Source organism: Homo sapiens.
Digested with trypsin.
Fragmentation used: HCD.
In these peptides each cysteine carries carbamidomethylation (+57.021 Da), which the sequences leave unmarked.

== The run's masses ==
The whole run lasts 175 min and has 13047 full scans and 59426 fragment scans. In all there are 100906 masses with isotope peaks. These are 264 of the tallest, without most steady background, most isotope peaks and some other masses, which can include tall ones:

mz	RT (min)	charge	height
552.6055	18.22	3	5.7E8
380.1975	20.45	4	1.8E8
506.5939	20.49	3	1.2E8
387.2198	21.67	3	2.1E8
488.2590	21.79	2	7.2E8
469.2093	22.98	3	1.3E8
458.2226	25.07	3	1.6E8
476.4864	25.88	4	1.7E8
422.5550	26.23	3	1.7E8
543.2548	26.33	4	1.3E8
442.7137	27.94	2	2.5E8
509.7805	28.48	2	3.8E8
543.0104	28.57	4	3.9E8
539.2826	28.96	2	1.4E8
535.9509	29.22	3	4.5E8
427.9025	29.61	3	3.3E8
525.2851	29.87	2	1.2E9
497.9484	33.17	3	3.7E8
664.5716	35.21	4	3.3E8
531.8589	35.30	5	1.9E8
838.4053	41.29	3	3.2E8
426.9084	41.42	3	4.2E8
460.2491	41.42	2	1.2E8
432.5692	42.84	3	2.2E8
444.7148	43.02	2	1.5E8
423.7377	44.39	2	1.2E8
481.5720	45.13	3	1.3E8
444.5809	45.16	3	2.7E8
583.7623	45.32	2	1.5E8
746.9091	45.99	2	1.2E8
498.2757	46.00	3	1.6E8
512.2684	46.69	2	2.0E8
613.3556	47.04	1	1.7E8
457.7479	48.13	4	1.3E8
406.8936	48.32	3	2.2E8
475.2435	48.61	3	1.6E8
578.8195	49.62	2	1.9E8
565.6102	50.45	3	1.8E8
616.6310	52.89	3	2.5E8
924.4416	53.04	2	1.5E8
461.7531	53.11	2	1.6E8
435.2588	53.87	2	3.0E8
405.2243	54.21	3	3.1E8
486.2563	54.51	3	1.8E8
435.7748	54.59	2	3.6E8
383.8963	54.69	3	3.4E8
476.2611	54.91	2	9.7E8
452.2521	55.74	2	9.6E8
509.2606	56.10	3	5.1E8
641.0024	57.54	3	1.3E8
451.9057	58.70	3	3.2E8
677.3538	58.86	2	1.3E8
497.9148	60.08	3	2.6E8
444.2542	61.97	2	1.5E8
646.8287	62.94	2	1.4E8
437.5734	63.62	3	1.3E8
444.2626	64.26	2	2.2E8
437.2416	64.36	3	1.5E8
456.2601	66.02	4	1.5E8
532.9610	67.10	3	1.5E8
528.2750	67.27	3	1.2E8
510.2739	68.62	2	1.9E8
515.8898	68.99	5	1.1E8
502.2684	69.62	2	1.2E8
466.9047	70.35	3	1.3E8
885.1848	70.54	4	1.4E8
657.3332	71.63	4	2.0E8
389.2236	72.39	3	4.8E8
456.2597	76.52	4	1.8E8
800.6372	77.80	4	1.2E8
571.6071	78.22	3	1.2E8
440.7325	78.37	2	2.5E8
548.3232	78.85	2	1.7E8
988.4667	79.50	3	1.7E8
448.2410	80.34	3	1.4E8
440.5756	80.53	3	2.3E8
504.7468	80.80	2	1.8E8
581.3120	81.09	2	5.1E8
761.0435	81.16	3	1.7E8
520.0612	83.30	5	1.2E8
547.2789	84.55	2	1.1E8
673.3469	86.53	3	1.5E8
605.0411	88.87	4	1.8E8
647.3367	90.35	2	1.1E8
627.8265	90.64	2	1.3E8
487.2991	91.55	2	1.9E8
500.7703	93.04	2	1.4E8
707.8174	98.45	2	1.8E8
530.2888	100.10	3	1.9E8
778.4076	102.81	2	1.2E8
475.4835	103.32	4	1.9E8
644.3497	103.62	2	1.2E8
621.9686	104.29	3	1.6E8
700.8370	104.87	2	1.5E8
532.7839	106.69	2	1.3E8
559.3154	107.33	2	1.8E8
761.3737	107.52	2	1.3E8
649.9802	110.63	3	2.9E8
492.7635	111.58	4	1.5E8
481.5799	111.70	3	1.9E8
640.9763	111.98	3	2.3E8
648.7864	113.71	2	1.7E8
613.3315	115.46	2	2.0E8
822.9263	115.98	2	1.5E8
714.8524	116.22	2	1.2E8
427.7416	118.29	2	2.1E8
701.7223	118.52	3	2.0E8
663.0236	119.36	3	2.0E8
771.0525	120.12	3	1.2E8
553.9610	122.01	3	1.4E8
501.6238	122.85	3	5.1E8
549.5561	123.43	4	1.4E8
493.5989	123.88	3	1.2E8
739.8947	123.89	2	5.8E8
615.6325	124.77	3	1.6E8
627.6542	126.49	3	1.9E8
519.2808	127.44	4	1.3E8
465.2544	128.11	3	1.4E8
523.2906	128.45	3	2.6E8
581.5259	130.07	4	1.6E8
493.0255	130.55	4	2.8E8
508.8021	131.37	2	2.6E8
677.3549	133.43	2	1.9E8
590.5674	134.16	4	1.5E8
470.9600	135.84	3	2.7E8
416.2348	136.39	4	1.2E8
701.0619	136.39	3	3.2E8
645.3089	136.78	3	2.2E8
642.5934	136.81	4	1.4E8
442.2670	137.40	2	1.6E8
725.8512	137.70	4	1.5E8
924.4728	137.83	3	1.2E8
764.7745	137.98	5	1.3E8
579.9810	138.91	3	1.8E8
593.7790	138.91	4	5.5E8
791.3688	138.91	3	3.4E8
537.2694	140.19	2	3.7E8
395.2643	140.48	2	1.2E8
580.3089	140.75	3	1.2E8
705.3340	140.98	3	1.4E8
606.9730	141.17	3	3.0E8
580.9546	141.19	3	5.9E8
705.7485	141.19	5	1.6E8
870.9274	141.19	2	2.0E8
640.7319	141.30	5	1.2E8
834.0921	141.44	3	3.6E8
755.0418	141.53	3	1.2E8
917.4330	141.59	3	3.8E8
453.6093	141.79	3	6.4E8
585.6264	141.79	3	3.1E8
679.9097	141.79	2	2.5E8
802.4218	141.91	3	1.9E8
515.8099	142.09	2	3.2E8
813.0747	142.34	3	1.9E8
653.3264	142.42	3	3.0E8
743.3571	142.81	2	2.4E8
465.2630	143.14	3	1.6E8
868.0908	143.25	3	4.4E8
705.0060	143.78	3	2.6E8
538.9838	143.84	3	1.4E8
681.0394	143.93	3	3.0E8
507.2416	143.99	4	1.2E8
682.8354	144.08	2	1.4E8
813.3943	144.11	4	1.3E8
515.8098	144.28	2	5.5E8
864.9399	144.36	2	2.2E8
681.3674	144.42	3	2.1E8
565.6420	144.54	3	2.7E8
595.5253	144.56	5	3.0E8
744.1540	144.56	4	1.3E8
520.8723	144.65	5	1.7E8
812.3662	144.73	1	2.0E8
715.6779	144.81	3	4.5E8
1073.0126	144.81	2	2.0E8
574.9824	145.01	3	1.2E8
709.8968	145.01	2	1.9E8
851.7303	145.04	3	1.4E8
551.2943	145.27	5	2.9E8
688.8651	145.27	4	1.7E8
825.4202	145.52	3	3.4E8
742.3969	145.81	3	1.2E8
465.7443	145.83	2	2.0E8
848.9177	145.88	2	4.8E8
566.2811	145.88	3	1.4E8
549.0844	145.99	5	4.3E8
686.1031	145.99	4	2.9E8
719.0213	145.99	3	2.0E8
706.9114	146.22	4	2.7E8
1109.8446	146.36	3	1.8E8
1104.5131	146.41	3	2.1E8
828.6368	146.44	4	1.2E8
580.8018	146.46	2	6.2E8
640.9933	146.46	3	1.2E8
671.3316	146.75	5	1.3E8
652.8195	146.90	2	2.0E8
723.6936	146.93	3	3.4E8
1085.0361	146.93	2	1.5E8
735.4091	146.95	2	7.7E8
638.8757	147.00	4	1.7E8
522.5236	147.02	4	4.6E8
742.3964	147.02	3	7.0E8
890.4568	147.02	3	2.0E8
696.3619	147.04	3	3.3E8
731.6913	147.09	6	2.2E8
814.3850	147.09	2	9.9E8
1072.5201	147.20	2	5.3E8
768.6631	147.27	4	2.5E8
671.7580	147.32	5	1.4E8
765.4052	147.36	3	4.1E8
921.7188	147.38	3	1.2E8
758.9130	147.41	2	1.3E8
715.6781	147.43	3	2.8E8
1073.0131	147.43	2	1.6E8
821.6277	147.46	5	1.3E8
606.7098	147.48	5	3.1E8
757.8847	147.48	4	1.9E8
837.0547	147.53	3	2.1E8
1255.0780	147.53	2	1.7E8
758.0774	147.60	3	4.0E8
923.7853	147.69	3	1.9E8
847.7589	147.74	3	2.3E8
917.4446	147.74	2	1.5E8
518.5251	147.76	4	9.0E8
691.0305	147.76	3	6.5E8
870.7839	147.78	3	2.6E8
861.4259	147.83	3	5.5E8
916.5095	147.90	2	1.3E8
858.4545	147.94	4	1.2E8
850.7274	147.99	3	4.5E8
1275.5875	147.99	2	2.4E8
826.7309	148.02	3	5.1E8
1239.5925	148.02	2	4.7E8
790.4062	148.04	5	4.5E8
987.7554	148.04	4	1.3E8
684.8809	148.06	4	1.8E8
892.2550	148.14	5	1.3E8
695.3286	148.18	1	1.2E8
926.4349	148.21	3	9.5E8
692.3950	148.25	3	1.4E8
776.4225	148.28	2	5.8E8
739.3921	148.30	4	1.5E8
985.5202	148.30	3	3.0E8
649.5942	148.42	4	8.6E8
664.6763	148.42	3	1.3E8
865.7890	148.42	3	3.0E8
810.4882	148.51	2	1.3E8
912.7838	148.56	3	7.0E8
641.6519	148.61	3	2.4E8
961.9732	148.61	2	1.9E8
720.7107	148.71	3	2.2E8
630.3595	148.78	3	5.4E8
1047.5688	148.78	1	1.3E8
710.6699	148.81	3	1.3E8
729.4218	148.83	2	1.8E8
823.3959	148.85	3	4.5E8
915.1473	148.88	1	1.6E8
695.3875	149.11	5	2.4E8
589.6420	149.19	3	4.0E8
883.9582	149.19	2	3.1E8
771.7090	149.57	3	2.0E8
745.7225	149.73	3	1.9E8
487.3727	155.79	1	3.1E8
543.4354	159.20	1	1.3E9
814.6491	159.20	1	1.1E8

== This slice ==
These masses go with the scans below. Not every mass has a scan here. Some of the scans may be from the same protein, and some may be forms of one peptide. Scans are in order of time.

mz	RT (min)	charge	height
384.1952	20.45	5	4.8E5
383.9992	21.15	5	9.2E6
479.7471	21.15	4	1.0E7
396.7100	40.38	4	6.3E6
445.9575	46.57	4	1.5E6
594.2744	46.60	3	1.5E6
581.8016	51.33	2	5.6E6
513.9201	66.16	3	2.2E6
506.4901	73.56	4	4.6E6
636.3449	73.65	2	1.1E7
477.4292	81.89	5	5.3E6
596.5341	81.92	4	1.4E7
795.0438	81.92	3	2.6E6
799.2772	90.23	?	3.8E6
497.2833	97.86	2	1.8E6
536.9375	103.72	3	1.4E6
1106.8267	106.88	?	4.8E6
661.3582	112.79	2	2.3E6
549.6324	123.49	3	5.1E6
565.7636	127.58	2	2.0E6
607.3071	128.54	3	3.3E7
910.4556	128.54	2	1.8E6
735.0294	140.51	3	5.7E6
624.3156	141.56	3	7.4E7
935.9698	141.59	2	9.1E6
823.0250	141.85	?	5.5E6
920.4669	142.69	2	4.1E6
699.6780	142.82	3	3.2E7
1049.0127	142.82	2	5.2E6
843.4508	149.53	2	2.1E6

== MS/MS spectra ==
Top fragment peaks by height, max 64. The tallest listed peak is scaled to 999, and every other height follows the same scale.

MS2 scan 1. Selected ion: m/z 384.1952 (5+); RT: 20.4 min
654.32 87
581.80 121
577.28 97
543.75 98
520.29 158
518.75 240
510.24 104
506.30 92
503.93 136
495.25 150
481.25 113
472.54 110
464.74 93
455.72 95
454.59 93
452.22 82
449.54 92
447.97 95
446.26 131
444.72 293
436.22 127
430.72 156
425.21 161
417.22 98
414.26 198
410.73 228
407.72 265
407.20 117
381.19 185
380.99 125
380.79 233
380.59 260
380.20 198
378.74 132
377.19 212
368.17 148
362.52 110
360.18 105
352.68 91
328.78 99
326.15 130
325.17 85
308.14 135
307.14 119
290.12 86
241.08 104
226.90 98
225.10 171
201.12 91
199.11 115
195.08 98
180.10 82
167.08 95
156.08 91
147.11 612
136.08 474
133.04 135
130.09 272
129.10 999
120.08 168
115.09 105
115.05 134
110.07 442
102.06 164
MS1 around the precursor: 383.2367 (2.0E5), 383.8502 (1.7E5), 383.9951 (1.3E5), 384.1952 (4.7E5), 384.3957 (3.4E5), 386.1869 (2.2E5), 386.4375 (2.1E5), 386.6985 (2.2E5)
Shortlist: {"YN[Deamidated]RRPAETNLRHTCK": "90%"}
Assigned peaks: 147.11 is y1; 307.14 is y2; 407.72 is y6^2; 464.74 is y7^2; 380.20 is b6^2; 444.72 is b7^2; 495.25 is b8^2; 503.93 is b12^3; 129.10 is y1-18; 130.09 is y1-17; 290.12 is y2-17; 543.75 is b9-17^2; 407.20 is a3; 380.59 is parent-18^5; 380.79 is parent-17^5; 102.06 is imm E; 110.07 is imm H; 133.04 is imm C(cam); 136.08 is imm Y; 380.99 is parent-17^5 13C; 381.19 is parent-17^5 13C2

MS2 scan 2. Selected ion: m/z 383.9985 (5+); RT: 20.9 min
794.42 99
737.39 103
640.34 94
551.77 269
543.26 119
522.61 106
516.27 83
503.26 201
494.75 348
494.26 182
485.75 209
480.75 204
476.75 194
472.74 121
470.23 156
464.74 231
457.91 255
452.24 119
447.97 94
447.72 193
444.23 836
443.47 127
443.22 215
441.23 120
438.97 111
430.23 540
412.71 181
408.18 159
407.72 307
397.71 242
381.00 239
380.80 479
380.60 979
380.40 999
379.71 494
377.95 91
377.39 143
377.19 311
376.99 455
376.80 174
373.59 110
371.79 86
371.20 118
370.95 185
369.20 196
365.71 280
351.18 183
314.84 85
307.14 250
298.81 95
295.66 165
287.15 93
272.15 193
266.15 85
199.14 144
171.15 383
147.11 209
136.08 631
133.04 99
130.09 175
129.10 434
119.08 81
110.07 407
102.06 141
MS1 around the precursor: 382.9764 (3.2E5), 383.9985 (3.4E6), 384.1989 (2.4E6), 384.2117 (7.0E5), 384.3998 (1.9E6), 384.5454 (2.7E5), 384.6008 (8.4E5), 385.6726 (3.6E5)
Compared with scan 1, this peptide measures about 0.98 Da lighter. The peaks in common include scan 1's y1, y2, y6^2 and y7^2. Shifted by that mass, divided by the ion's charge: scan 1's b6^2 to 379.71, b7^2 to 444.23, b8^2 to 494.75.
Shortlist: {"YNRRPAETNLRHTCK": "99%"}
Assigned peaks: 147.11 is y1; 307.14 is y2; 351.18 is y5^2; 407.72 is y6^2; 272.15 is y6^3; 464.74 is y7^2; 295.66 is b4^2; 379.71 is b6^2; 444.23 is b7^2; 494.75 is b8^2; 551.77 is b9^2; 457.91 is b11^3; 129.10 is y1-18; 130.09 is y1-17; 485.75 is b8-18^2; 543.26 is b9-17^2; 380.40 is parent-18^5; 380.60 is parent-17^5; 102.06 is imm E; 110.07 is imm H; 133.04 is imm C(cam); 136.08 is imm Y; 380.80 is parent-17^5 13C; 381.00 is parent-17^5 13C2

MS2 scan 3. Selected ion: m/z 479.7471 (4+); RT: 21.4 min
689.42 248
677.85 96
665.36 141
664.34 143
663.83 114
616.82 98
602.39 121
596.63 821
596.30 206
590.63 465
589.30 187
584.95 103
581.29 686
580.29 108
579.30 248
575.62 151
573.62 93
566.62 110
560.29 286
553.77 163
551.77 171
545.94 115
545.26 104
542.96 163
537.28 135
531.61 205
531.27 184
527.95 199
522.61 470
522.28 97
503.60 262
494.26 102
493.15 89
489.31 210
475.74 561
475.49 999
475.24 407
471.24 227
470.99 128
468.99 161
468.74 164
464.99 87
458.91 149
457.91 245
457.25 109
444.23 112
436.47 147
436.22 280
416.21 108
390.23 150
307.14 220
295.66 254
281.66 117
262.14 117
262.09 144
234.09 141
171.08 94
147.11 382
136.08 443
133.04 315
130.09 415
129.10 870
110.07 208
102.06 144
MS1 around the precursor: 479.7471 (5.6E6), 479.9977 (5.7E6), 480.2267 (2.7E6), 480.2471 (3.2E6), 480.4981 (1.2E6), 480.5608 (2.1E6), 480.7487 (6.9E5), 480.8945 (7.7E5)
Same neutral mass as scan 2, at another charge. The peaks in common include scan 2's b4^2, b7^2, b9^2, b11^3, y1 and y2.
Shortlist: {"YNRRPAETNLRHTCK": "99%"}
Assigned peaks: 147.11 is y1; 307.14 is y2; 545.26 is y4; 663.83 is y11^2; 295.66 is b4^2; 444.23 is b7^2; 551.77 is b9^2; 457.91 is b11^3; 503.60 is b12^3; 537.28 is b13^3; 590.63 is b14^3; 129.10 is y1-18; 130.09 is y1-17; 677.85 is b11-17^2; 475.24 is parent-18^4; 475.49 is parent-17^4; 102.06 is imm E; 110.07 is imm H; 133.04 is imm C(cam); 136.08 is imm Y; 475.74 is parent-17^4 13C; 664.34 is y11^2 13C

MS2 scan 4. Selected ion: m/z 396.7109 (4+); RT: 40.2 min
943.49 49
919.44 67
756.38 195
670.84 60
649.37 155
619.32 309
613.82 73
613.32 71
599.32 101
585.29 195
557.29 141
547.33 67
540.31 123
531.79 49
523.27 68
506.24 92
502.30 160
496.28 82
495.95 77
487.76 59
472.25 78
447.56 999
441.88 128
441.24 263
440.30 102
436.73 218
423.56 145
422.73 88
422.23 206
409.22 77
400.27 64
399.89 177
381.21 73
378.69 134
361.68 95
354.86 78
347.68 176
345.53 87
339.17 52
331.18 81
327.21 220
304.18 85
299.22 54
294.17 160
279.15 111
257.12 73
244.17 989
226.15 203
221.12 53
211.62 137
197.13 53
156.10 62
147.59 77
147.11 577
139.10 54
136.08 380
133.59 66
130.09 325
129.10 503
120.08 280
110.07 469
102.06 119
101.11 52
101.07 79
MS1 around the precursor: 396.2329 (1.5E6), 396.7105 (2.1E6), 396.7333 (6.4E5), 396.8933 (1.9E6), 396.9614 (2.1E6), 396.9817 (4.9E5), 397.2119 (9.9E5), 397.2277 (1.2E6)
Shortlist: {"RHQYHIRAYDPK": "99%"}
Assigned peaks: 147.11 is y1; 244.17 is y2; 294.17 is b2; 147.59 is b2^2; 422.23 is b3; 211.62 is b3^2; 585.29 is b4; 361.68 is b5^2; 279.15 is b6^3; 496.28 is b7^2; 331.18 is b7^3; 531.79 is b8^2; 354.86 is b8^3; 613.32 is b9^2; 409.22 is b9^3; 670.84 is b10^2; 447.56 is b10^3; 129.10 is y1-18; 130.09 is y1-17; 226.15 is y2-18; 422.73 is y7-18^2; 487.76 is b7-17^2; 523.27 is b8-17^2; 557.29 is a4; 506.24 is RAYD internal; 101.07 is imm Q; 101.11 is imm K; 110.07 is imm H; 136.08 is imm Y; 613.82 is b9^2 13C
Apparently also in the isolation window: FRHVFGQAVK, charge 3, m/z 396.89; its peaks: 304.18 is b2; 441.24 is b3; 502.30 is y5; 540.31 is b4; 649.37 is y6; 943.49 is b8

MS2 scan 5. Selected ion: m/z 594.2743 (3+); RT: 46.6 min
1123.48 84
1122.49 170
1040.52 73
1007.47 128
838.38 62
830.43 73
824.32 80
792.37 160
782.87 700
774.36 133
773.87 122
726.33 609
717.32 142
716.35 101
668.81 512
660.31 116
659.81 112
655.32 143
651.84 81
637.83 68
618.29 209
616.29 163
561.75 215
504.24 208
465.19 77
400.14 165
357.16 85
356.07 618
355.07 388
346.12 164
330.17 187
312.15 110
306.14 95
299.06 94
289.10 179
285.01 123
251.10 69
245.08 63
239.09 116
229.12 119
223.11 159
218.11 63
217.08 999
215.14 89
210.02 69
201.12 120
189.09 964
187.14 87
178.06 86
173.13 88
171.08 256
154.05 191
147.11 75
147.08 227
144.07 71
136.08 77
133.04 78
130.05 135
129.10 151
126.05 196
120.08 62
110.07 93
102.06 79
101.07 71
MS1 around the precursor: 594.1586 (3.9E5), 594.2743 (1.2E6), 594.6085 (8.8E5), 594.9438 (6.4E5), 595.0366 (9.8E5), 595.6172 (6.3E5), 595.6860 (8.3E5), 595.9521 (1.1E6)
Shortlist: {"SELDTIDSQHRVHED": "99%"}
Assigned peaks: 400.14 is y3; 655.32 is y5; 792.37 is y6; 1007.47 is y8; 504.24 is y8^2; 1122.49 is y9; 561.75 is y9^2; 618.29 is y10^2; 668.81 is y11^2; 726.33 is y12^2; 782.87 is y13^2; 217.08 is b2; 330.17 is b3; 245.08 is y2-18; 659.81 is y11-18^2; 717.32 is y12-18^2; 773.87 is y13-18^2; 312.15 is b3-18; 189.09 is a2; 187.14 is TI-28 internal; 201.12 is LD-28 internal; 215.14 is TI internal; 229.12 is LD internal; 101.07 is imm Q; 102.06 is imm E; 110.07 is imm H; 660.31 is y11-18^2 13C; 774.36 is y13-18^2 13C

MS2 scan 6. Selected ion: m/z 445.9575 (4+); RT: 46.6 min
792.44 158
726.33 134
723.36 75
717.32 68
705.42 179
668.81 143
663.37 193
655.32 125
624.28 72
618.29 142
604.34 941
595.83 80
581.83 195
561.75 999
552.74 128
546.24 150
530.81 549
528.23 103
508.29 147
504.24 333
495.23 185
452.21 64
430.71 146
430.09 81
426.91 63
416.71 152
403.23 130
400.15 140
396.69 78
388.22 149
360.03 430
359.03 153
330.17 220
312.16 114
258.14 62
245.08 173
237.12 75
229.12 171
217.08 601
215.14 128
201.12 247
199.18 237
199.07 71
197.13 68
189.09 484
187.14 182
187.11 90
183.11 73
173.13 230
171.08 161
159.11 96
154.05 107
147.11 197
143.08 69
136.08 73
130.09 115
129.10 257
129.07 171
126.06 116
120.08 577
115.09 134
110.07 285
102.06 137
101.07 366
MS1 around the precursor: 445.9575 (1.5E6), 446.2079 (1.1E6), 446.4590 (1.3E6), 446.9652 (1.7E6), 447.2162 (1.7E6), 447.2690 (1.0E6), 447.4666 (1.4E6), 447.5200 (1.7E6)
The same neutral mass as scan 5, at another charge and at about the same time. Shared peaks include scan 5's b3, y3, y5, y8^2, y9^2, y10^2, y11^2 and y12^2.
Shortlist: {"SELDTIDSQHRVHED": "99%"}
Assigned peaks: 400.15 is y3; 655.32 is y5; 396.69 is y6^2; 504.24 is y8^2; 561.75 is y9^2; 618.29 is y10^2; 668.81 is y11^2; 726.33 is y12^2; 217.08 is b2; 330.17 is b3; 546.24 is b5; 245.08 is y2-18; 452.21 is y7-17^2; 495.23 is y8-18^2; 552.74 is y9-18^2; 717.32 is y12-18^2; 199.07 is b2-18; 312.16 is b3-18; 528.23 is b5-18; 189.09 is a2; 101.07 is imm Q; 102.06 is imm E; 110.07 is imm H

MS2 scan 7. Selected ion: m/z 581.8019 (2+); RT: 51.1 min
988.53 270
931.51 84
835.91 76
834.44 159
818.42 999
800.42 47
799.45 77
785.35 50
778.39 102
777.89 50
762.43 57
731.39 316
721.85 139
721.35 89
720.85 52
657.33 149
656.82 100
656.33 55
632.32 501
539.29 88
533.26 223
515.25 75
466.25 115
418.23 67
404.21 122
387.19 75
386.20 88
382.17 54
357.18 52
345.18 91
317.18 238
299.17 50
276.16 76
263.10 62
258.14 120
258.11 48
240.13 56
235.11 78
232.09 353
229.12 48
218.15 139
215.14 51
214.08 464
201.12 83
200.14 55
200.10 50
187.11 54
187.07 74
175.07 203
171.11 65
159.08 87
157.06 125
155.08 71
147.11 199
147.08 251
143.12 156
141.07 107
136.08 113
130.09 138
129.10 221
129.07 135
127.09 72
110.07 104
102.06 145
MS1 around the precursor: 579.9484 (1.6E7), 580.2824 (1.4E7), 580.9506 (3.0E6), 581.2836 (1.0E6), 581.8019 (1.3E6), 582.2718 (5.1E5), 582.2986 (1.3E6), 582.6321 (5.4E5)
Shortlist: {"SSGLSVVEQEK": "99%"}
Assigned peaks: 147.11 is y1; 276.16 is y2; 404.21 is y3; 533.26 is y4; 632.32 is y5; 731.39 is y6; 818.42 is y7; 931.51 is y8; 988.53 is y9; 175.07 is b2; 232.09 is b3; 345.18 is b4; 129.10 is y1-18; 130.09 is y1-17; 258.14 is y2-18; 386.20 is y3-18; 387.19 is y3-17; 515.25 is y4-18; 800.42 is y7-18; 157.06 is b2-18; 214.08 is b3-18; 147.08 is a2; 317.18 is a4; 143.12 is GL-28 internal; 171.11 is GL internal; 187.11 is SV internal; 201.12 is LS internal; 229.12 is VE internal; 258.11 is EQ internal; 357.18 is VEQ internal; 102.06 is imm E

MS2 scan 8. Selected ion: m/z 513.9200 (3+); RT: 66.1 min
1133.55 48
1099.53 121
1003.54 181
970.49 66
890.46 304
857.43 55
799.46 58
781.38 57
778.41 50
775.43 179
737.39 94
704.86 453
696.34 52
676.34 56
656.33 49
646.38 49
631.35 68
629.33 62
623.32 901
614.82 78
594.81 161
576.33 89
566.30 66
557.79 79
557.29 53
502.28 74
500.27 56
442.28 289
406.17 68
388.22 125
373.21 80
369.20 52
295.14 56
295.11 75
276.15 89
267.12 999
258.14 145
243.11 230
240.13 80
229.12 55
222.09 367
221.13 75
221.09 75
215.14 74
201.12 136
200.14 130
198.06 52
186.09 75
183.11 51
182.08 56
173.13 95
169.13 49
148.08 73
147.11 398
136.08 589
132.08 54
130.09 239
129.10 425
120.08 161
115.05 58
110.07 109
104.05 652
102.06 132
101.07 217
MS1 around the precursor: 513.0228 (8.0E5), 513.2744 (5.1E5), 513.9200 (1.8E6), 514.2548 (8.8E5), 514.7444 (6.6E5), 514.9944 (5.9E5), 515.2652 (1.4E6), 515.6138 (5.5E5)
Shortlist: {"MYGGQIDERTLEK": "99%"}
Assigned peaks: 147.11 is y1; 276.15 is y2; 646.38 is y5; 775.43 is y6; 388.22 is y6^2; 890.46 is y7; 1003.54 is y8; 566.30 is y9^2; 594.81 is y10^2; 623.32 is y11^2; 704.86 is y12^2; 295.11 is b2; 129.10 is y1-18; 130.09 is y1-17; 258.14 is y2-18; 557.29 is y9-18^2; 557.79 is y9-17^2; 614.82 is y11-17^2; 696.34 is y12-17^2; 267.12 is a2; 115.05 is GG internal; 186.09 is GQ internal; 201.12 is ID-28 internal; 215.14 is TL internal; 221.09 is YG internal; 229.12 is ID internal; 243.11 is GGQ internal; 406.17 is YGGQ internal; 101.07 is imm Q; 102.06 is imm E; 104.05 is imm M; 136.08 is imm Y

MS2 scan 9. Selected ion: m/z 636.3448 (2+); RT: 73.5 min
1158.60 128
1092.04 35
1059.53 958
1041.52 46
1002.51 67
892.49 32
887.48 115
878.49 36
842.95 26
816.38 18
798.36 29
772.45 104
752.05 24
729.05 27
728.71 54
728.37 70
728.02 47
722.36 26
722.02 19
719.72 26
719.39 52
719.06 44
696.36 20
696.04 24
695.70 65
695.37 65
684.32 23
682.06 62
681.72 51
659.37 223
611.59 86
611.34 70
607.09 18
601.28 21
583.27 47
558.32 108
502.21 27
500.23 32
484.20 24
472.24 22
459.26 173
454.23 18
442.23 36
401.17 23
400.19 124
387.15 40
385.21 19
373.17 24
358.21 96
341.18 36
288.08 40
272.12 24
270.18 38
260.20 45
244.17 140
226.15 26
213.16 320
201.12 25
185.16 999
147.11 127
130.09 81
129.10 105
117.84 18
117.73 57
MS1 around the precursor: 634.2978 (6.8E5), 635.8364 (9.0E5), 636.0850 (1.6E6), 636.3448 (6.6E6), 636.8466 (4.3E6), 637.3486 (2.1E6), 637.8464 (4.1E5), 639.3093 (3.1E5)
Shortlist: {"IVGDDLTVTNPK": "99%"}
Assigned peaks: 147.11 is y1; 244.17 is y2; 358.21 is y3; 459.26 is y4; 558.32 is y5; 659.37 is y6; 772.45 is y7; 887.48 is y8; 1002.51 is y9; 1059.53 is y10; 1158.60 is y11; 213.16 is b2; 270.18 is b3; 385.21 is b4; 500.23 is b5; 129.10 is y1-18; 130.09 is y1-17; 226.15 is y2-18; 341.18 is y3-17; 442.23 is y4-17; 1041.52 is y10-18; 696.36 is b7-18; 185.16 is a2; 472.24 is a5; 201.12 is TV internal; 272.12 is VGD internal; 288.08 is GDD internal; 387.15 is VGDD internal; 401.17 is GDDL internal

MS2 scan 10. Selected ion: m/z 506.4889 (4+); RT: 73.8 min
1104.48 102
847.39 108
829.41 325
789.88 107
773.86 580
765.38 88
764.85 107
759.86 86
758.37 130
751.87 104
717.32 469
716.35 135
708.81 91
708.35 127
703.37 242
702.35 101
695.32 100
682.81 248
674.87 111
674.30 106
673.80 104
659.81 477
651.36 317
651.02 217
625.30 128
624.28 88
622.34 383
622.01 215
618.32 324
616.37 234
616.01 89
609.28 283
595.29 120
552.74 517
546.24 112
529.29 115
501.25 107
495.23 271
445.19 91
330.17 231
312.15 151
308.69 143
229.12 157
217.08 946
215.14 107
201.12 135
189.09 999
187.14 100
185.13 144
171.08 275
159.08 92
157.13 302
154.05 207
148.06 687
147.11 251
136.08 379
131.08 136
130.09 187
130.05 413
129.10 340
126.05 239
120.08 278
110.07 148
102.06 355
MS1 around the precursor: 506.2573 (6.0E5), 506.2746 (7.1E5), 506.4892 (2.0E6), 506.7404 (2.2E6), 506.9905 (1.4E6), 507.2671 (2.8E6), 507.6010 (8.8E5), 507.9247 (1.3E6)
Relative to scan 5, the neutral mass is about 242.13 Da heavier. The peaks in common include that scan's b2 and b3. Moved by the same mass, divided by the ion's charge: scan 5's y8^2 to 625.30 (y10^2 here), y9^2 to 682.81 (y11^2 here), y11^2 to 789.88 (y13^2 here), y12^2 to 847.39 (y14^2 here).
Shortlist: {"SELDTIDSQHRVHEDIE": "99%"}
Assigned peaks: 148.06 is y1; 625.30 is y10^2; 682.81 is y11^2; 789.88 is y13^2; 847.39 is y14^2; 217.08 is b2; 330.17 is b3; 445.19 is b4; 546.24 is b5; 759.86 is b13^2; 130.05 is y1-18; 673.80 is y11-18^2; 674.30 is y11-17^2; 312.15 is b3-18; 189.09 is a2; 102.06 is imm E; 110.07 is imm H

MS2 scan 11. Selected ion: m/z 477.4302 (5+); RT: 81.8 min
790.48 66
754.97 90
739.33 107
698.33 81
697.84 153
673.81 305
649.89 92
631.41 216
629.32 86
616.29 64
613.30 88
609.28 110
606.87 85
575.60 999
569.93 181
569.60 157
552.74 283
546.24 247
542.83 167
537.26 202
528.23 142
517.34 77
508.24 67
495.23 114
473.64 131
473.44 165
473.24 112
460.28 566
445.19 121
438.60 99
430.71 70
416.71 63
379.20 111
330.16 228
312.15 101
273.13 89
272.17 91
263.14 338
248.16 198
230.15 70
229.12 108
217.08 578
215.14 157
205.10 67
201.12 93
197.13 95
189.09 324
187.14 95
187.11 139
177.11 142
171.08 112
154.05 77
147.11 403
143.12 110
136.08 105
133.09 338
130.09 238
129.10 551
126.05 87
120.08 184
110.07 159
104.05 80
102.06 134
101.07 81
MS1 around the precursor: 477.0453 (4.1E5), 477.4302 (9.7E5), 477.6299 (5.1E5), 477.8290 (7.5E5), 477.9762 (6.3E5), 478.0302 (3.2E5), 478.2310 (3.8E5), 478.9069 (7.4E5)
Compared with scan 10, this peptide measures about 360.19 Da heavier. Shared peaks include scan 10's b2, b3, b4 and b5. Moved by the same mass: scan 10's y1 to 508.24 (y4 here).
Shortlist: {"SELDTIDSQHRVHEDIEMTK": "99%"}
Assigned peaks: 147.11 is y1; 248.16 is y2; 379.20 is y3; 508.24 is y4; 629.32 is y10^2; 697.84 is y11^2; 537.26 is y13^3; 575.60 is y14^3; 613.30 is y15^3; 217.08 is b2; 330.16 is b3; 445.19 is b4; 546.24 is b5; 129.10 is y1-18; 130.09 is y1-17; 230.15 is y2-18; 312.15 is b3-18; 528.23 is b5-18; 189.09 is a2; 187.14 is TI-28 internal; 197.13 is TI-18 internal; 201.12 is LD-28 internal; 215.14 is TI internal; 229.12 is LD internal; 101.07 is imm Q; 102.06 is imm E; 104.05 is imm M; 110.07 is imm H

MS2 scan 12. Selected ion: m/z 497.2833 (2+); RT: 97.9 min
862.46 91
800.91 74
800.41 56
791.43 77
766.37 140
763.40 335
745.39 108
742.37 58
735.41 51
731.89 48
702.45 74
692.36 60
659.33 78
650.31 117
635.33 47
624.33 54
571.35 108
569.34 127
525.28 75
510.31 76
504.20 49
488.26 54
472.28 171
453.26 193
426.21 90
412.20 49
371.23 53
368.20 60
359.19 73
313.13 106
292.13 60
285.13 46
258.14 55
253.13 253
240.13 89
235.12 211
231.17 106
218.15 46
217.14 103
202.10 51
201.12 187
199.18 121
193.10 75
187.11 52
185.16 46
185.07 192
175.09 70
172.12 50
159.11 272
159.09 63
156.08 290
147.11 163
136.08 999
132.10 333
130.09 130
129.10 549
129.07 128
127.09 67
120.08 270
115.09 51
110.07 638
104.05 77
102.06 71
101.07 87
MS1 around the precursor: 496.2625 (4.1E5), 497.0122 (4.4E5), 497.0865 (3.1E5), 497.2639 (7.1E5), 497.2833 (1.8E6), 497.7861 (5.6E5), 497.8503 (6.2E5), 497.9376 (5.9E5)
Shortlist: {"AGYTEKIVI": "95%"}
Assigned peaks: 132.10 is y1; 231.17 is y2; 702.45 is y6; 129.07 is b2; 292.13 is b3; 650.31 is b6; 763.40 is b7; 862.46 is b8; 504.20 is b5-18; 745.39 is b7-18; 101.07 is a2; 735.41 is a7; 359.19 is TEK internal; 371.23 is EKI internal; 472.28 is TEKI internal; 102.06 is imm E; 136.08 is imm Y

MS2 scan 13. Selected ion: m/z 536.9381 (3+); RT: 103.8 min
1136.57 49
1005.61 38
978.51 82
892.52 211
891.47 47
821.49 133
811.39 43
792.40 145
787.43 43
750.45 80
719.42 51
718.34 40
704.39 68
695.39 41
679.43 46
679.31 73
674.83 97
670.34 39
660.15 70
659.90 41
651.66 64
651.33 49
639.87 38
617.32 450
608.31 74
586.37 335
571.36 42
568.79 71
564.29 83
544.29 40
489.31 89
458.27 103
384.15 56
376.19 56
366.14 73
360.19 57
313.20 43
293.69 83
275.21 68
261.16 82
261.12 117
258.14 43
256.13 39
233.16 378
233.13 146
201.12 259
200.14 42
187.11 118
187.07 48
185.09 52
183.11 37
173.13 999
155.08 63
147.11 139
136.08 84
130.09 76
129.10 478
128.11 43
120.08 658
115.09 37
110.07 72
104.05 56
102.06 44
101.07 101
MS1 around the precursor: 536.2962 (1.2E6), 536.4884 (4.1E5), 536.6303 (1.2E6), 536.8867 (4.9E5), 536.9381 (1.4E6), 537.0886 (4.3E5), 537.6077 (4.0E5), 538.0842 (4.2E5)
Shortlist: {"FLDPGTSVLDTCRK": "99%"}
Assigned peaks: 147.11 is y1; 564.29 is y4; 679.31 is y5; 792.40 is y6; 891.47 is y7; 978.51 is y8; 1136.57 is y10; 568.79 is y10^2; 617.32 is y11^2; 674.83 is y12^2; 261.16 is b2; 376.19 is b3; 718.34 is b7; 129.10 is y1-18; 130.09 is y1-17; 608.31 is y11-18^2; 233.16 is a2; 256.13 is PGT internal; 120.08 is imm F

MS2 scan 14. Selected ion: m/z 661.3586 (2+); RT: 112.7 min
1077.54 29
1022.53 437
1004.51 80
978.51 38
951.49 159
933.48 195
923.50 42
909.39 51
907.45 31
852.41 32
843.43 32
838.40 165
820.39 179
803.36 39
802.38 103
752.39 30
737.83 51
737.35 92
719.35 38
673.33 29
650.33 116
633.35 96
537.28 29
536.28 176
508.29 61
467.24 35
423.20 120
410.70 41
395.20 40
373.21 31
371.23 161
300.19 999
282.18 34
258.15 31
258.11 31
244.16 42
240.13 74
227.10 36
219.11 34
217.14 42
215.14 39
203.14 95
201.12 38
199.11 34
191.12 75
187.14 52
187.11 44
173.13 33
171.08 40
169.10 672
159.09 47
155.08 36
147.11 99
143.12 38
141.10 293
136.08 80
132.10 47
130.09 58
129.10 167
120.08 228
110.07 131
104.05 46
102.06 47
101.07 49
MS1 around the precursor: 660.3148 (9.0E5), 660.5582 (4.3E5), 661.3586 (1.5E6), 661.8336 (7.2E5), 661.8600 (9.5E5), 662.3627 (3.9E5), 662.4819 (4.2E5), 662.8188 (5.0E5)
Shortlist: {"AVDHINSTIAPAL": "99%"}
Assigned peaks: 132.10 is y1; 203.14 is y2; 300.19 is y3; 371.23 is y4; 423.20 is b4; 536.28 is b5; 650.33 is b6; 838.40 is b8; 951.49 is b9; 1022.53 is b10; 282.18 is y3-18; 719.35 is b7-18; 820.39 is b8-18; 410.70 is b8-18^2; 933.48 is b9-18; 467.24 is b9-18^2; 1004.51 is b10-18; 143.12 is a2; 258.15 is a3; 395.20 is a4; 508.29 is a5; 923.50 is a9; 141.10 is AP-28 internal; 169.10 is AP internal; 187.14 is TI-28 internal; 215.14 is TI internal; 240.13 is APA internal; 373.21 is STIA internal; 110.07 is imm H

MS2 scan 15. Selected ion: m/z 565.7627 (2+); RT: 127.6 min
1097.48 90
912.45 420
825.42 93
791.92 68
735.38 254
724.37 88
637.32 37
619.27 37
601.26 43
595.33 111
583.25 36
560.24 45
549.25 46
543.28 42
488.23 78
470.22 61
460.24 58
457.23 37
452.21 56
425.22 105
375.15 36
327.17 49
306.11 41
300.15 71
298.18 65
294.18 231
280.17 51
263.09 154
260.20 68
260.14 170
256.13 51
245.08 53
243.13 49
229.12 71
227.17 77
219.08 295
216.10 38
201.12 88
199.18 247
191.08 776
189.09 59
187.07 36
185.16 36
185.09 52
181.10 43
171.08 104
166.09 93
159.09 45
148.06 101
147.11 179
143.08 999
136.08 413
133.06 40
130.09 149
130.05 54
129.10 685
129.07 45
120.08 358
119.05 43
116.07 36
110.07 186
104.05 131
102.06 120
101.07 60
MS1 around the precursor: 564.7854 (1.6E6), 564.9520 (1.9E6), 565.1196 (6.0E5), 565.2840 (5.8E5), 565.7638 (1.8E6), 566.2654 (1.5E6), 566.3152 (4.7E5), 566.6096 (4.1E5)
Shortlist: {"SMSTEGLMKF": "99%"}
Assigned peaks: 166.09 is y1; 294.18 is y2; 425.22 is y3; 595.33 is y5; 724.37 is y6; 825.42 is y7; 912.45 is y8; 219.08 is b2; 306.11 is b3; 191.08 is a2; 300.15 is EGL internal; 375.15 is STEG internal; 102.06 is imm E; 104.05 is imm M; 120.08 is imm F

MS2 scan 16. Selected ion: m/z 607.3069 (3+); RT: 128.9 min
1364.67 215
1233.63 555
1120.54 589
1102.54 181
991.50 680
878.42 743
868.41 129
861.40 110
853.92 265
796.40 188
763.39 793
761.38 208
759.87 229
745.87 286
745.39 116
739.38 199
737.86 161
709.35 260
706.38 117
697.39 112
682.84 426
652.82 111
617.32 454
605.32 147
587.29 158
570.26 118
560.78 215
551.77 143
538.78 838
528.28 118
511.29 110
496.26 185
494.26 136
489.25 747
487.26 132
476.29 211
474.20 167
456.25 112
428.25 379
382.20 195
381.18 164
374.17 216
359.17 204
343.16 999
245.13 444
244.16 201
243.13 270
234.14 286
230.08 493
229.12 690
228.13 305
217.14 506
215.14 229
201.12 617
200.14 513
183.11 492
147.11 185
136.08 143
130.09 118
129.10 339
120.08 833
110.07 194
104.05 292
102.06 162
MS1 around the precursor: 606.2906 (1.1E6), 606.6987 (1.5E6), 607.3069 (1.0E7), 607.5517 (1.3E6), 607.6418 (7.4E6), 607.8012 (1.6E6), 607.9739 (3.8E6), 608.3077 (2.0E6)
Shortlist: {"LDNLMLELDGTENKSK": "99%"}
Assigned peaks: 147.11 is y1; 234.14 is y2; 476.29 is y4; 605.32 is y5; 763.39 is y7; 382.20 is y7^2; 878.42 is y8; 991.50 is y9; 496.26 is y9^2; 1120.54 is y10; 560.78 is y10^2; 1233.63 is y11; 617.32 is y11^2; 1364.67 is y12; 682.84 is y12^2; 739.38 is y13^2; 796.40 is y14^2; 853.92 is y15^2; 229.12 is b2; 343.16 is b3; 456.25 is b4; 587.29 is b5; 129.10 is y1-18; 130.09 is y1-17; 745.39 is y7-18; 861.40 is y8-17; 487.26 is y9-18^2; 1102.54 is y10-18; 551.77 is y10-18^2; 570.26 is b5-17; 201.12 is a2; 428.25 is a4; 200.14 is NL-28 internal; 215.14 is LE-28 internal; 217.14 is LM-28 internal; 228.13 is NL internal; 230.08 is DN internal; 243.13 is LE internal; 245.13 is LM internal; 359.17 is NLM internal; 374.17 is MLE internal; 474.20 is DNLM internal; 102.06 is imm E; 104.05 is imm M

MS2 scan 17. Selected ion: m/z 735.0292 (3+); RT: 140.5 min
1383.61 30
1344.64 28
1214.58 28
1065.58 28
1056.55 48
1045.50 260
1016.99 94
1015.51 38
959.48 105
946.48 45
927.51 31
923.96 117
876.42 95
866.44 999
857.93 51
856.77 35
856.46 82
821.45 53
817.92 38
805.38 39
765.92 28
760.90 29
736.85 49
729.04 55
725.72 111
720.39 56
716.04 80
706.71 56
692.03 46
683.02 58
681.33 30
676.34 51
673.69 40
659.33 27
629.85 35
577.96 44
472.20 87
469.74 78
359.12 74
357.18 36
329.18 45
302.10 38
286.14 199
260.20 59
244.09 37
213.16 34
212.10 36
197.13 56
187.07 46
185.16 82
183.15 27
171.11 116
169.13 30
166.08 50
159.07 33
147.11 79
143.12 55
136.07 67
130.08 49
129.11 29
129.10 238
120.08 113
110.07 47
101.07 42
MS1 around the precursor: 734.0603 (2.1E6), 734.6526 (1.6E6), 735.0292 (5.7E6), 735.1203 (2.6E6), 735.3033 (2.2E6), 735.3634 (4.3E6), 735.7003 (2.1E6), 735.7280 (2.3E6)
Shortlist: {"LGDADPNFDRLIAECQQLK": "99%"}
Assigned peaks: 147.11 is y1; 260.20 is y2; 676.34 is y5; 805.38 is y6; 876.42 is y7; 629.85 is y10^2; 760.90 is y12^2; 817.92 is y13^2; 866.44 is y14^2; 923.96 is y15^2; 959.48 is y16^2; 1016.99 is y17^2; 1045.50 is y18^2; 171.11 is b2; 286.14 is b3; 357.18 is b4; 472.20 is b5; 1214.58 is b11; 130.08 is y1-17; 857.93 is y14-17^2; 143.12 is a2; 329.18 is a4; 187.07 is DA internal; 212.10 is PN internal; 244.09 is GDA internal; 302.10 is DAD internal; 359.12 is GDAD internal; 101.07 is imm Q; 120.08 is imm F

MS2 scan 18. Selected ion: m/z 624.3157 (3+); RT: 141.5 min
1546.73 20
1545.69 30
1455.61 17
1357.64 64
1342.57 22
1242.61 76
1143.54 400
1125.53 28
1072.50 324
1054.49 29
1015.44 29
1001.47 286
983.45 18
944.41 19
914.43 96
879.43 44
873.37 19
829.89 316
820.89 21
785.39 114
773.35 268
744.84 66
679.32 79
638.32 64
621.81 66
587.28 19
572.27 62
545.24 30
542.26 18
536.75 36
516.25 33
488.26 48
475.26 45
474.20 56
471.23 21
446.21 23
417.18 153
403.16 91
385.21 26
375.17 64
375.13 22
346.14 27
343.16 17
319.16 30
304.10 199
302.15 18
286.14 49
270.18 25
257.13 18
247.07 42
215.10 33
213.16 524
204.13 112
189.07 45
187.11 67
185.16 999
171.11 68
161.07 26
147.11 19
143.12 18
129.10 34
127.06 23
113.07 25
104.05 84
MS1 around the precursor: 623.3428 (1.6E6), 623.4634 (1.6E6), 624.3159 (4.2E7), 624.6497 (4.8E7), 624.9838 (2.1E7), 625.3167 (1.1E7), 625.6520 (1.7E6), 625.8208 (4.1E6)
Shortlist: {"IVIGMDVAASEFYRDGK": "99%"}
Assigned peaks: 147.11 is y1; 204.13 is y2; 319.16 is y3; 475.26 is y4; 638.32 is y5; 785.39 is y6; 914.43 is y7; 1001.47 is y8; 1072.50 is y9; 536.75 is y9^2; 1143.54 is y10; 572.27 is y10^2; 1242.61 is y11; 621.81 is y11^2; 1357.64 is y12; 679.32 is y12^2; 744.84 is y13^2; 1545.69 is y14; 773.35 is y14^2; 829.89 is y15^2; 879.43 is y16^2; 213.16 is b2; 129.10 is y1-18; 187.11 is y2-17; 983.45 is y8-18; 1054.49 is y9-18; 1125.53 is y10-18; 820.89 is y15-18^2; 185.16 is a2; 143.12 is IG-28 internal; 161.07 is GM-28 internal; 171.11 is IG internal; 189.07 is GM internal; 215.10 is DV internal; 247.07 is MD internal; 270.18 is VIG internal; 286.14 is DVA internal; 302.15 is IGM internal; 304.10 is GMD internal; 346.14 is MDV internal; 403.16 is GMDV internal; 417.18 is IGMD internal; 104.05 is imm M

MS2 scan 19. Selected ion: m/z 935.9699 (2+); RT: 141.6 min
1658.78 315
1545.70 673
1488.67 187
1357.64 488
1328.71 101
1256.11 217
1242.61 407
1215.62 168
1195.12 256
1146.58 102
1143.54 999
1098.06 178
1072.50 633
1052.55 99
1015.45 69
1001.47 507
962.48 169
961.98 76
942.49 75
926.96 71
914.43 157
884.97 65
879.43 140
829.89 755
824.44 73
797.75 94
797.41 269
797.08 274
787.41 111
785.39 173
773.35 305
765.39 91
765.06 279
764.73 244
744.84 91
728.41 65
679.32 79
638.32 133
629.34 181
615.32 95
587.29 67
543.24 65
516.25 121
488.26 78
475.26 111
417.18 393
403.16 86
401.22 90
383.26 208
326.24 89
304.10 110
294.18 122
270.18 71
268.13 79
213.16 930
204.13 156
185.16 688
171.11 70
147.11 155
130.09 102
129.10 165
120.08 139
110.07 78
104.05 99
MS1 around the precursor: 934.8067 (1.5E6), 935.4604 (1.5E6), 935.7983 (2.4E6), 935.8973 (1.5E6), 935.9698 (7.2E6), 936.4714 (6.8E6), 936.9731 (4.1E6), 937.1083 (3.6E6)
Same neutral mass as scan 18, at another charge and at about the same time. Shared peaks include that scan's y11, y12, y12^2, y13^2, y14, y14^2, y15^2 and y16^2.
Shortlist: {"IVIGMDVAASEFYRDGK": "99%"}
Assigned peaks: 147.11 is y1; 204.13 is y2; 475.26 is y4; 638.32 is y5; 785.39 is y6; 914.43 is y7; 1001.47 is y8; 1072.50 is y9; 1143.54 is y10; 1242.61 is y11; 1357.64 is y12; 679.32 is y12^2; 1488.67 is y13; 744.84 is y13^2; 1545.70 is y14; 773.35 is y14^2; 1658.78 is y15; 829.89 is y15^2; 879.43 is y16^2; 213.16 is b2; 326.24 is b3; 383.26 is b4; 129.10 is y1-18; 130.09 is y1-17; 1215.62 is b12-18; 185.16 is a2; 926.96 is parent-18^2; 171.11 is IG internal; 270.18 is VIG internal; 304.10 is GMD internal; 401.22 is VIGM internal; 403.16 is GMDV internal; 417.18 is IGMD internal; 104.05 is imm M; 120.08 is imm F

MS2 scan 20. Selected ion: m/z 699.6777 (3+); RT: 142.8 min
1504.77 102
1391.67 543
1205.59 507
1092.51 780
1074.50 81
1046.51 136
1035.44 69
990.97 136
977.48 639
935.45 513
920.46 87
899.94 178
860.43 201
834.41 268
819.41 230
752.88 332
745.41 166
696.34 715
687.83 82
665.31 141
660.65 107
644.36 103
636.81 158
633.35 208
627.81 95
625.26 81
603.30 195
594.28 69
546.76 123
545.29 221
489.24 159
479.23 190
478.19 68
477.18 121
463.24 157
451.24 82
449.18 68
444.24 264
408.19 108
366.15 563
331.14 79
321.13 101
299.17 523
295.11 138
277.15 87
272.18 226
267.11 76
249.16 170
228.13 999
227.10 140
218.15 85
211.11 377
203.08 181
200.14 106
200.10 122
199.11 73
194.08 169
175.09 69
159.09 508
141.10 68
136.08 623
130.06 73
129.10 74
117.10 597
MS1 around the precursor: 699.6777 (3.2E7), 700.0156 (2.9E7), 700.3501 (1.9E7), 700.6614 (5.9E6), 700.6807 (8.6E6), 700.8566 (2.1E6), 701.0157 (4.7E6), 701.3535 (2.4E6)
Shortlist: {"VQAMYIWIDGTGEGLRCK": "99%"}
Assigned peaks: 633.35 is y5; 819.41 is y7; 920.46 is y8; 977.48 is y9; 489.24 is y9^2; 1092.51 is y10; 546.76 is y10^2; 1205.59 is y11; 603.30 is y11^2; 1391.67 is y12; 696.34 is y12^2; 752.88 is y13^2; 834.41 is y14^2; 899.94 is y15^2; 935.45 is y16^2; 228.13 is b2; 299.17 is b3; 129.10 is y1-18; 1074.50 is y10-18; 687.83 is y12-17^2; 990.97 is y17-17^2; 211.11 is b2-17; 200.14 is a2; 175.09 is AM-28 internal; 200.10 is QA internal; 203.08 is AM internal; 249.16 is YI-28 internal; 267.11 is MY-28 internal; 277.15 is YI internal; 295.11 is MY internal; 331.14 is QAM internal; 366.15 is AMY internal; 408.19 is MYI internal; 463.24 is YIW internal; 479.23 is AMYI internal; 136.08 is imm Y; 159.09 is imm W

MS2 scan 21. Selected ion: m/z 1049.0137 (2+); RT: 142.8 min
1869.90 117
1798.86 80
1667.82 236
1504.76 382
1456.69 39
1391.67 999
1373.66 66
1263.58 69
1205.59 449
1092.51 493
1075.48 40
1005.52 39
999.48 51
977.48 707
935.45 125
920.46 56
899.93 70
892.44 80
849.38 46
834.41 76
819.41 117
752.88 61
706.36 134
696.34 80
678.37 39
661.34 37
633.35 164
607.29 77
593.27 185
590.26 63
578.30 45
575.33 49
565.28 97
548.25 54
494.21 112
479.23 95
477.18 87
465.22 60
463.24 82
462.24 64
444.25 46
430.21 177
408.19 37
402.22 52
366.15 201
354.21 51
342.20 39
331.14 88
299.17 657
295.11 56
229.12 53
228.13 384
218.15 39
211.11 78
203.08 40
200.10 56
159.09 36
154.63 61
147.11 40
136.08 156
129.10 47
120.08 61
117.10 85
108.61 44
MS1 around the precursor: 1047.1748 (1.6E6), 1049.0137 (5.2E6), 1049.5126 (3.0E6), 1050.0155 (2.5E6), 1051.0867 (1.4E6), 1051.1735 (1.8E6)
Same neutral mass as scan 20, at another charge and at about the same time. Shared peaks include that scan's y10, y11, y12, y12^2, y13^2, y14^2, y15^2 and y16^2.
Shortlist: {"VQAMYIWIDGTGEGLRCK": "99%"}
Assigned peaks: 147.11 is y1; 463.24 is y3; 633.35 is y5; 819.41 is y7; 920.46 is y8; 977.48 is y9; 1092.51 is y10; 1205.59 is y11; 1391.67 is y12; 696.34 is y12^2; 1504.76 is y13; 752.88 is y13^2; 1667.82 is y14; 834.41 is y14^2; 1798.86 is y15; 899.93 is y15^2; 1869.90 is y16; 935.45 is y16^2; 999.48 is y17^2; 228.13 is b2; 299.17 is b3; 430.21 is b4; 593.27 is b5; 706.36 is b6; 892.44 is b7; 1005.52 is b8; 129.10 is y1-18; 1075.48 is y10-17; 1373.66 is y12-18; 211.11 is b2-17; 402.22 is a4; 565.28 is a5; 678.37 is a6; 200.10 is QA internal; 203.08 is AM internal; 229.12 is ID internal; 295.11 is MY internal; 331.14 is QAM internal; 366.15 is AMY internal; 408.19 is MYI internal; 479.23 is AMYI internal; 494.21 is QAMY internal; 136.08 is imm Y; 159.09 is imm W

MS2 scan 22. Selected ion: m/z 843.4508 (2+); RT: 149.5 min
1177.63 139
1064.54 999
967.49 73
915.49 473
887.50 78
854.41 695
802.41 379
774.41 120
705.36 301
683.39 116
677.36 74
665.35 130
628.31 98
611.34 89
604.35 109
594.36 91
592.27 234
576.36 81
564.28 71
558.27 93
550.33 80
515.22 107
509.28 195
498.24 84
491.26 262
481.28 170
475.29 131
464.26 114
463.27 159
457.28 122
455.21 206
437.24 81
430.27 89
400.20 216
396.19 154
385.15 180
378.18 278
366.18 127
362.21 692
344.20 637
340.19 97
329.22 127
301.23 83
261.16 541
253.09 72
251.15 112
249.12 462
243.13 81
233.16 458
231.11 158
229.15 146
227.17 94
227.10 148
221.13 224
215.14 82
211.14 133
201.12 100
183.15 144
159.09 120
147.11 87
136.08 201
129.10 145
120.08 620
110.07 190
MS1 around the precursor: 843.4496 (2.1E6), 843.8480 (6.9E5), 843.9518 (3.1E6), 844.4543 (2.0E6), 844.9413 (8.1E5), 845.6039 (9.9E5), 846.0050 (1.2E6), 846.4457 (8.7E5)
Shortlist: {"LFTFLPLPEIDHIM": "99%"}
Assigned peaks: 400.20 is y3; 515.22 is y4; 628.31 is y5; 854.41 is y7; 967.49 is y8; 1064.54 is y9; 1177.63 is y10; 261.16 is b2; 362.21 is b3; 509.28 is b4; 344.20 is b3-18; 491.26 is b4-18; 604.35 is b5-18; 233.16 is a2; 481.28 is a4; 183.15 is LP-28 internal; 211.14 is LP internal; 215.14 is EI-28 internal; 221.13 is FT-28 internal; 227.10 is PE internal; 231.11 is FT-18 internal; 243.13 is EI internal; 249.12 is FT internal; 251.15 is HI internal; 253.09 is DH internal; 340.19 is LPE internal; 366.18 is IDH internal; 378.18 is FTF-18 internal; 396.19 is FTF internal; 437.24 is PLPE internal; 455.21 is PEID internal; 550.33 is PLPEI internal; 592.27 is PEIDH internal; 665.35 is PLPEID internal; 705.36 is PEIDHI internal; 110.07 is imm H; 120.08 is imm F

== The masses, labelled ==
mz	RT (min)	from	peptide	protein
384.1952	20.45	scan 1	YN[Deamidated]RRPAETNLRHTCK	GLUL
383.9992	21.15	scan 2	YNRRPAETNLRHTCK	GLUL
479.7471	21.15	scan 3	YNRRPAETNLRHTCK	GLUL
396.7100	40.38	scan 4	RHQYHIRAYDPK	GLUL
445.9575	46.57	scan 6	SELDTIDSQHRVHED	SLC1A2
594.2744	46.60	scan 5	SELDTIDSQHRVHED	SLC1A2
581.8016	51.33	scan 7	SSGLSVVEQEK	ENO2
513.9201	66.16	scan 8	MYGGQIDERTLEK	SIK3
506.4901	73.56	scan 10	SELDTIDSQHRVHEDIE	SLC1A2
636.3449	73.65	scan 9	IVGDDLTVTNPK	ENO2 (or a close relative)
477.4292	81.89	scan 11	SELDTIDSQHRVHEDIEMTK	SLC1A2
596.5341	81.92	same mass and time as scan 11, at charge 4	SELDTIDSQHRVHEDIEMTK	SLC1A2
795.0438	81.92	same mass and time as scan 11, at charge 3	SELDTIDSQHRVHEDIEMTK	SLC1A2
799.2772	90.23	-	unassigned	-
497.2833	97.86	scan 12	AGYTEKIVI	ENO2
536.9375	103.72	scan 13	FLDPGTSVLDTCRK	YARS2
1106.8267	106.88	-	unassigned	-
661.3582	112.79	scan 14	AVDHINSTIAPAL	ENO2
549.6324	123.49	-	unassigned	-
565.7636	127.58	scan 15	SMSTEGLMKF	CS
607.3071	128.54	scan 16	LDNLMLELDGTENKSK	ENO2
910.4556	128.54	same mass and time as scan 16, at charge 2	LDNLMLELDGTENKSK	ENO2
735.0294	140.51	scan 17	LGDADPNFDRLIAECQQLK	SIK3
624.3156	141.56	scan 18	IVIGMDVAASEFYRDGK	ENO2
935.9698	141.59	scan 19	IVIGMDVAASEFYRDGK	ENO2
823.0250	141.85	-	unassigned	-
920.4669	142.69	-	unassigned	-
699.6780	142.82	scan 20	VQAMYIWIDGTGEGLRCK	GLUL
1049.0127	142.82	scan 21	VQAMYIWIDGTGEGLRCK	GLUL
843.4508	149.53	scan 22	LFTFLPLPEIDHIM	YARS2

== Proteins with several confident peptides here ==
- Scans 1, 2, 3, 4, 20 and 21: 3 peptides of Glutamine synthetase (GLUL, P15104). These scans cover residues 26-43, 104-118 and 280-291 of its 373 residues.
- Scans 5, 6, 10 and 11: 3 peptides of Excitatory amino acid transporter 2 (SLC1A2, P43004). These scans cover residues 499-518 of its 574 residues.
- Scans 7, 9, 12, 14, 16, 18 and 19: 6 peptides of Gamma-enolase (ENO2, P09104). These scans cover residues 65-77, 79-105, 234-256 and 315-326 of its 434 residues. 1 of the peptides could also come from a close relative.
- Scans 8 and 17: 2 peptides of Serine/threonine-protein kinase SIK3 (SIK3, Q9Y2K2). These scans cover residues 319-337 and 661-673 of its 1321 residues.
- Scans 13 and 22: 2 peptides of Tyrosine--tRNA ligase, mitochondrial (YARS2, Q9Y2Z4). These scans cover residues 320-333 and 402-415 of its 477 residues.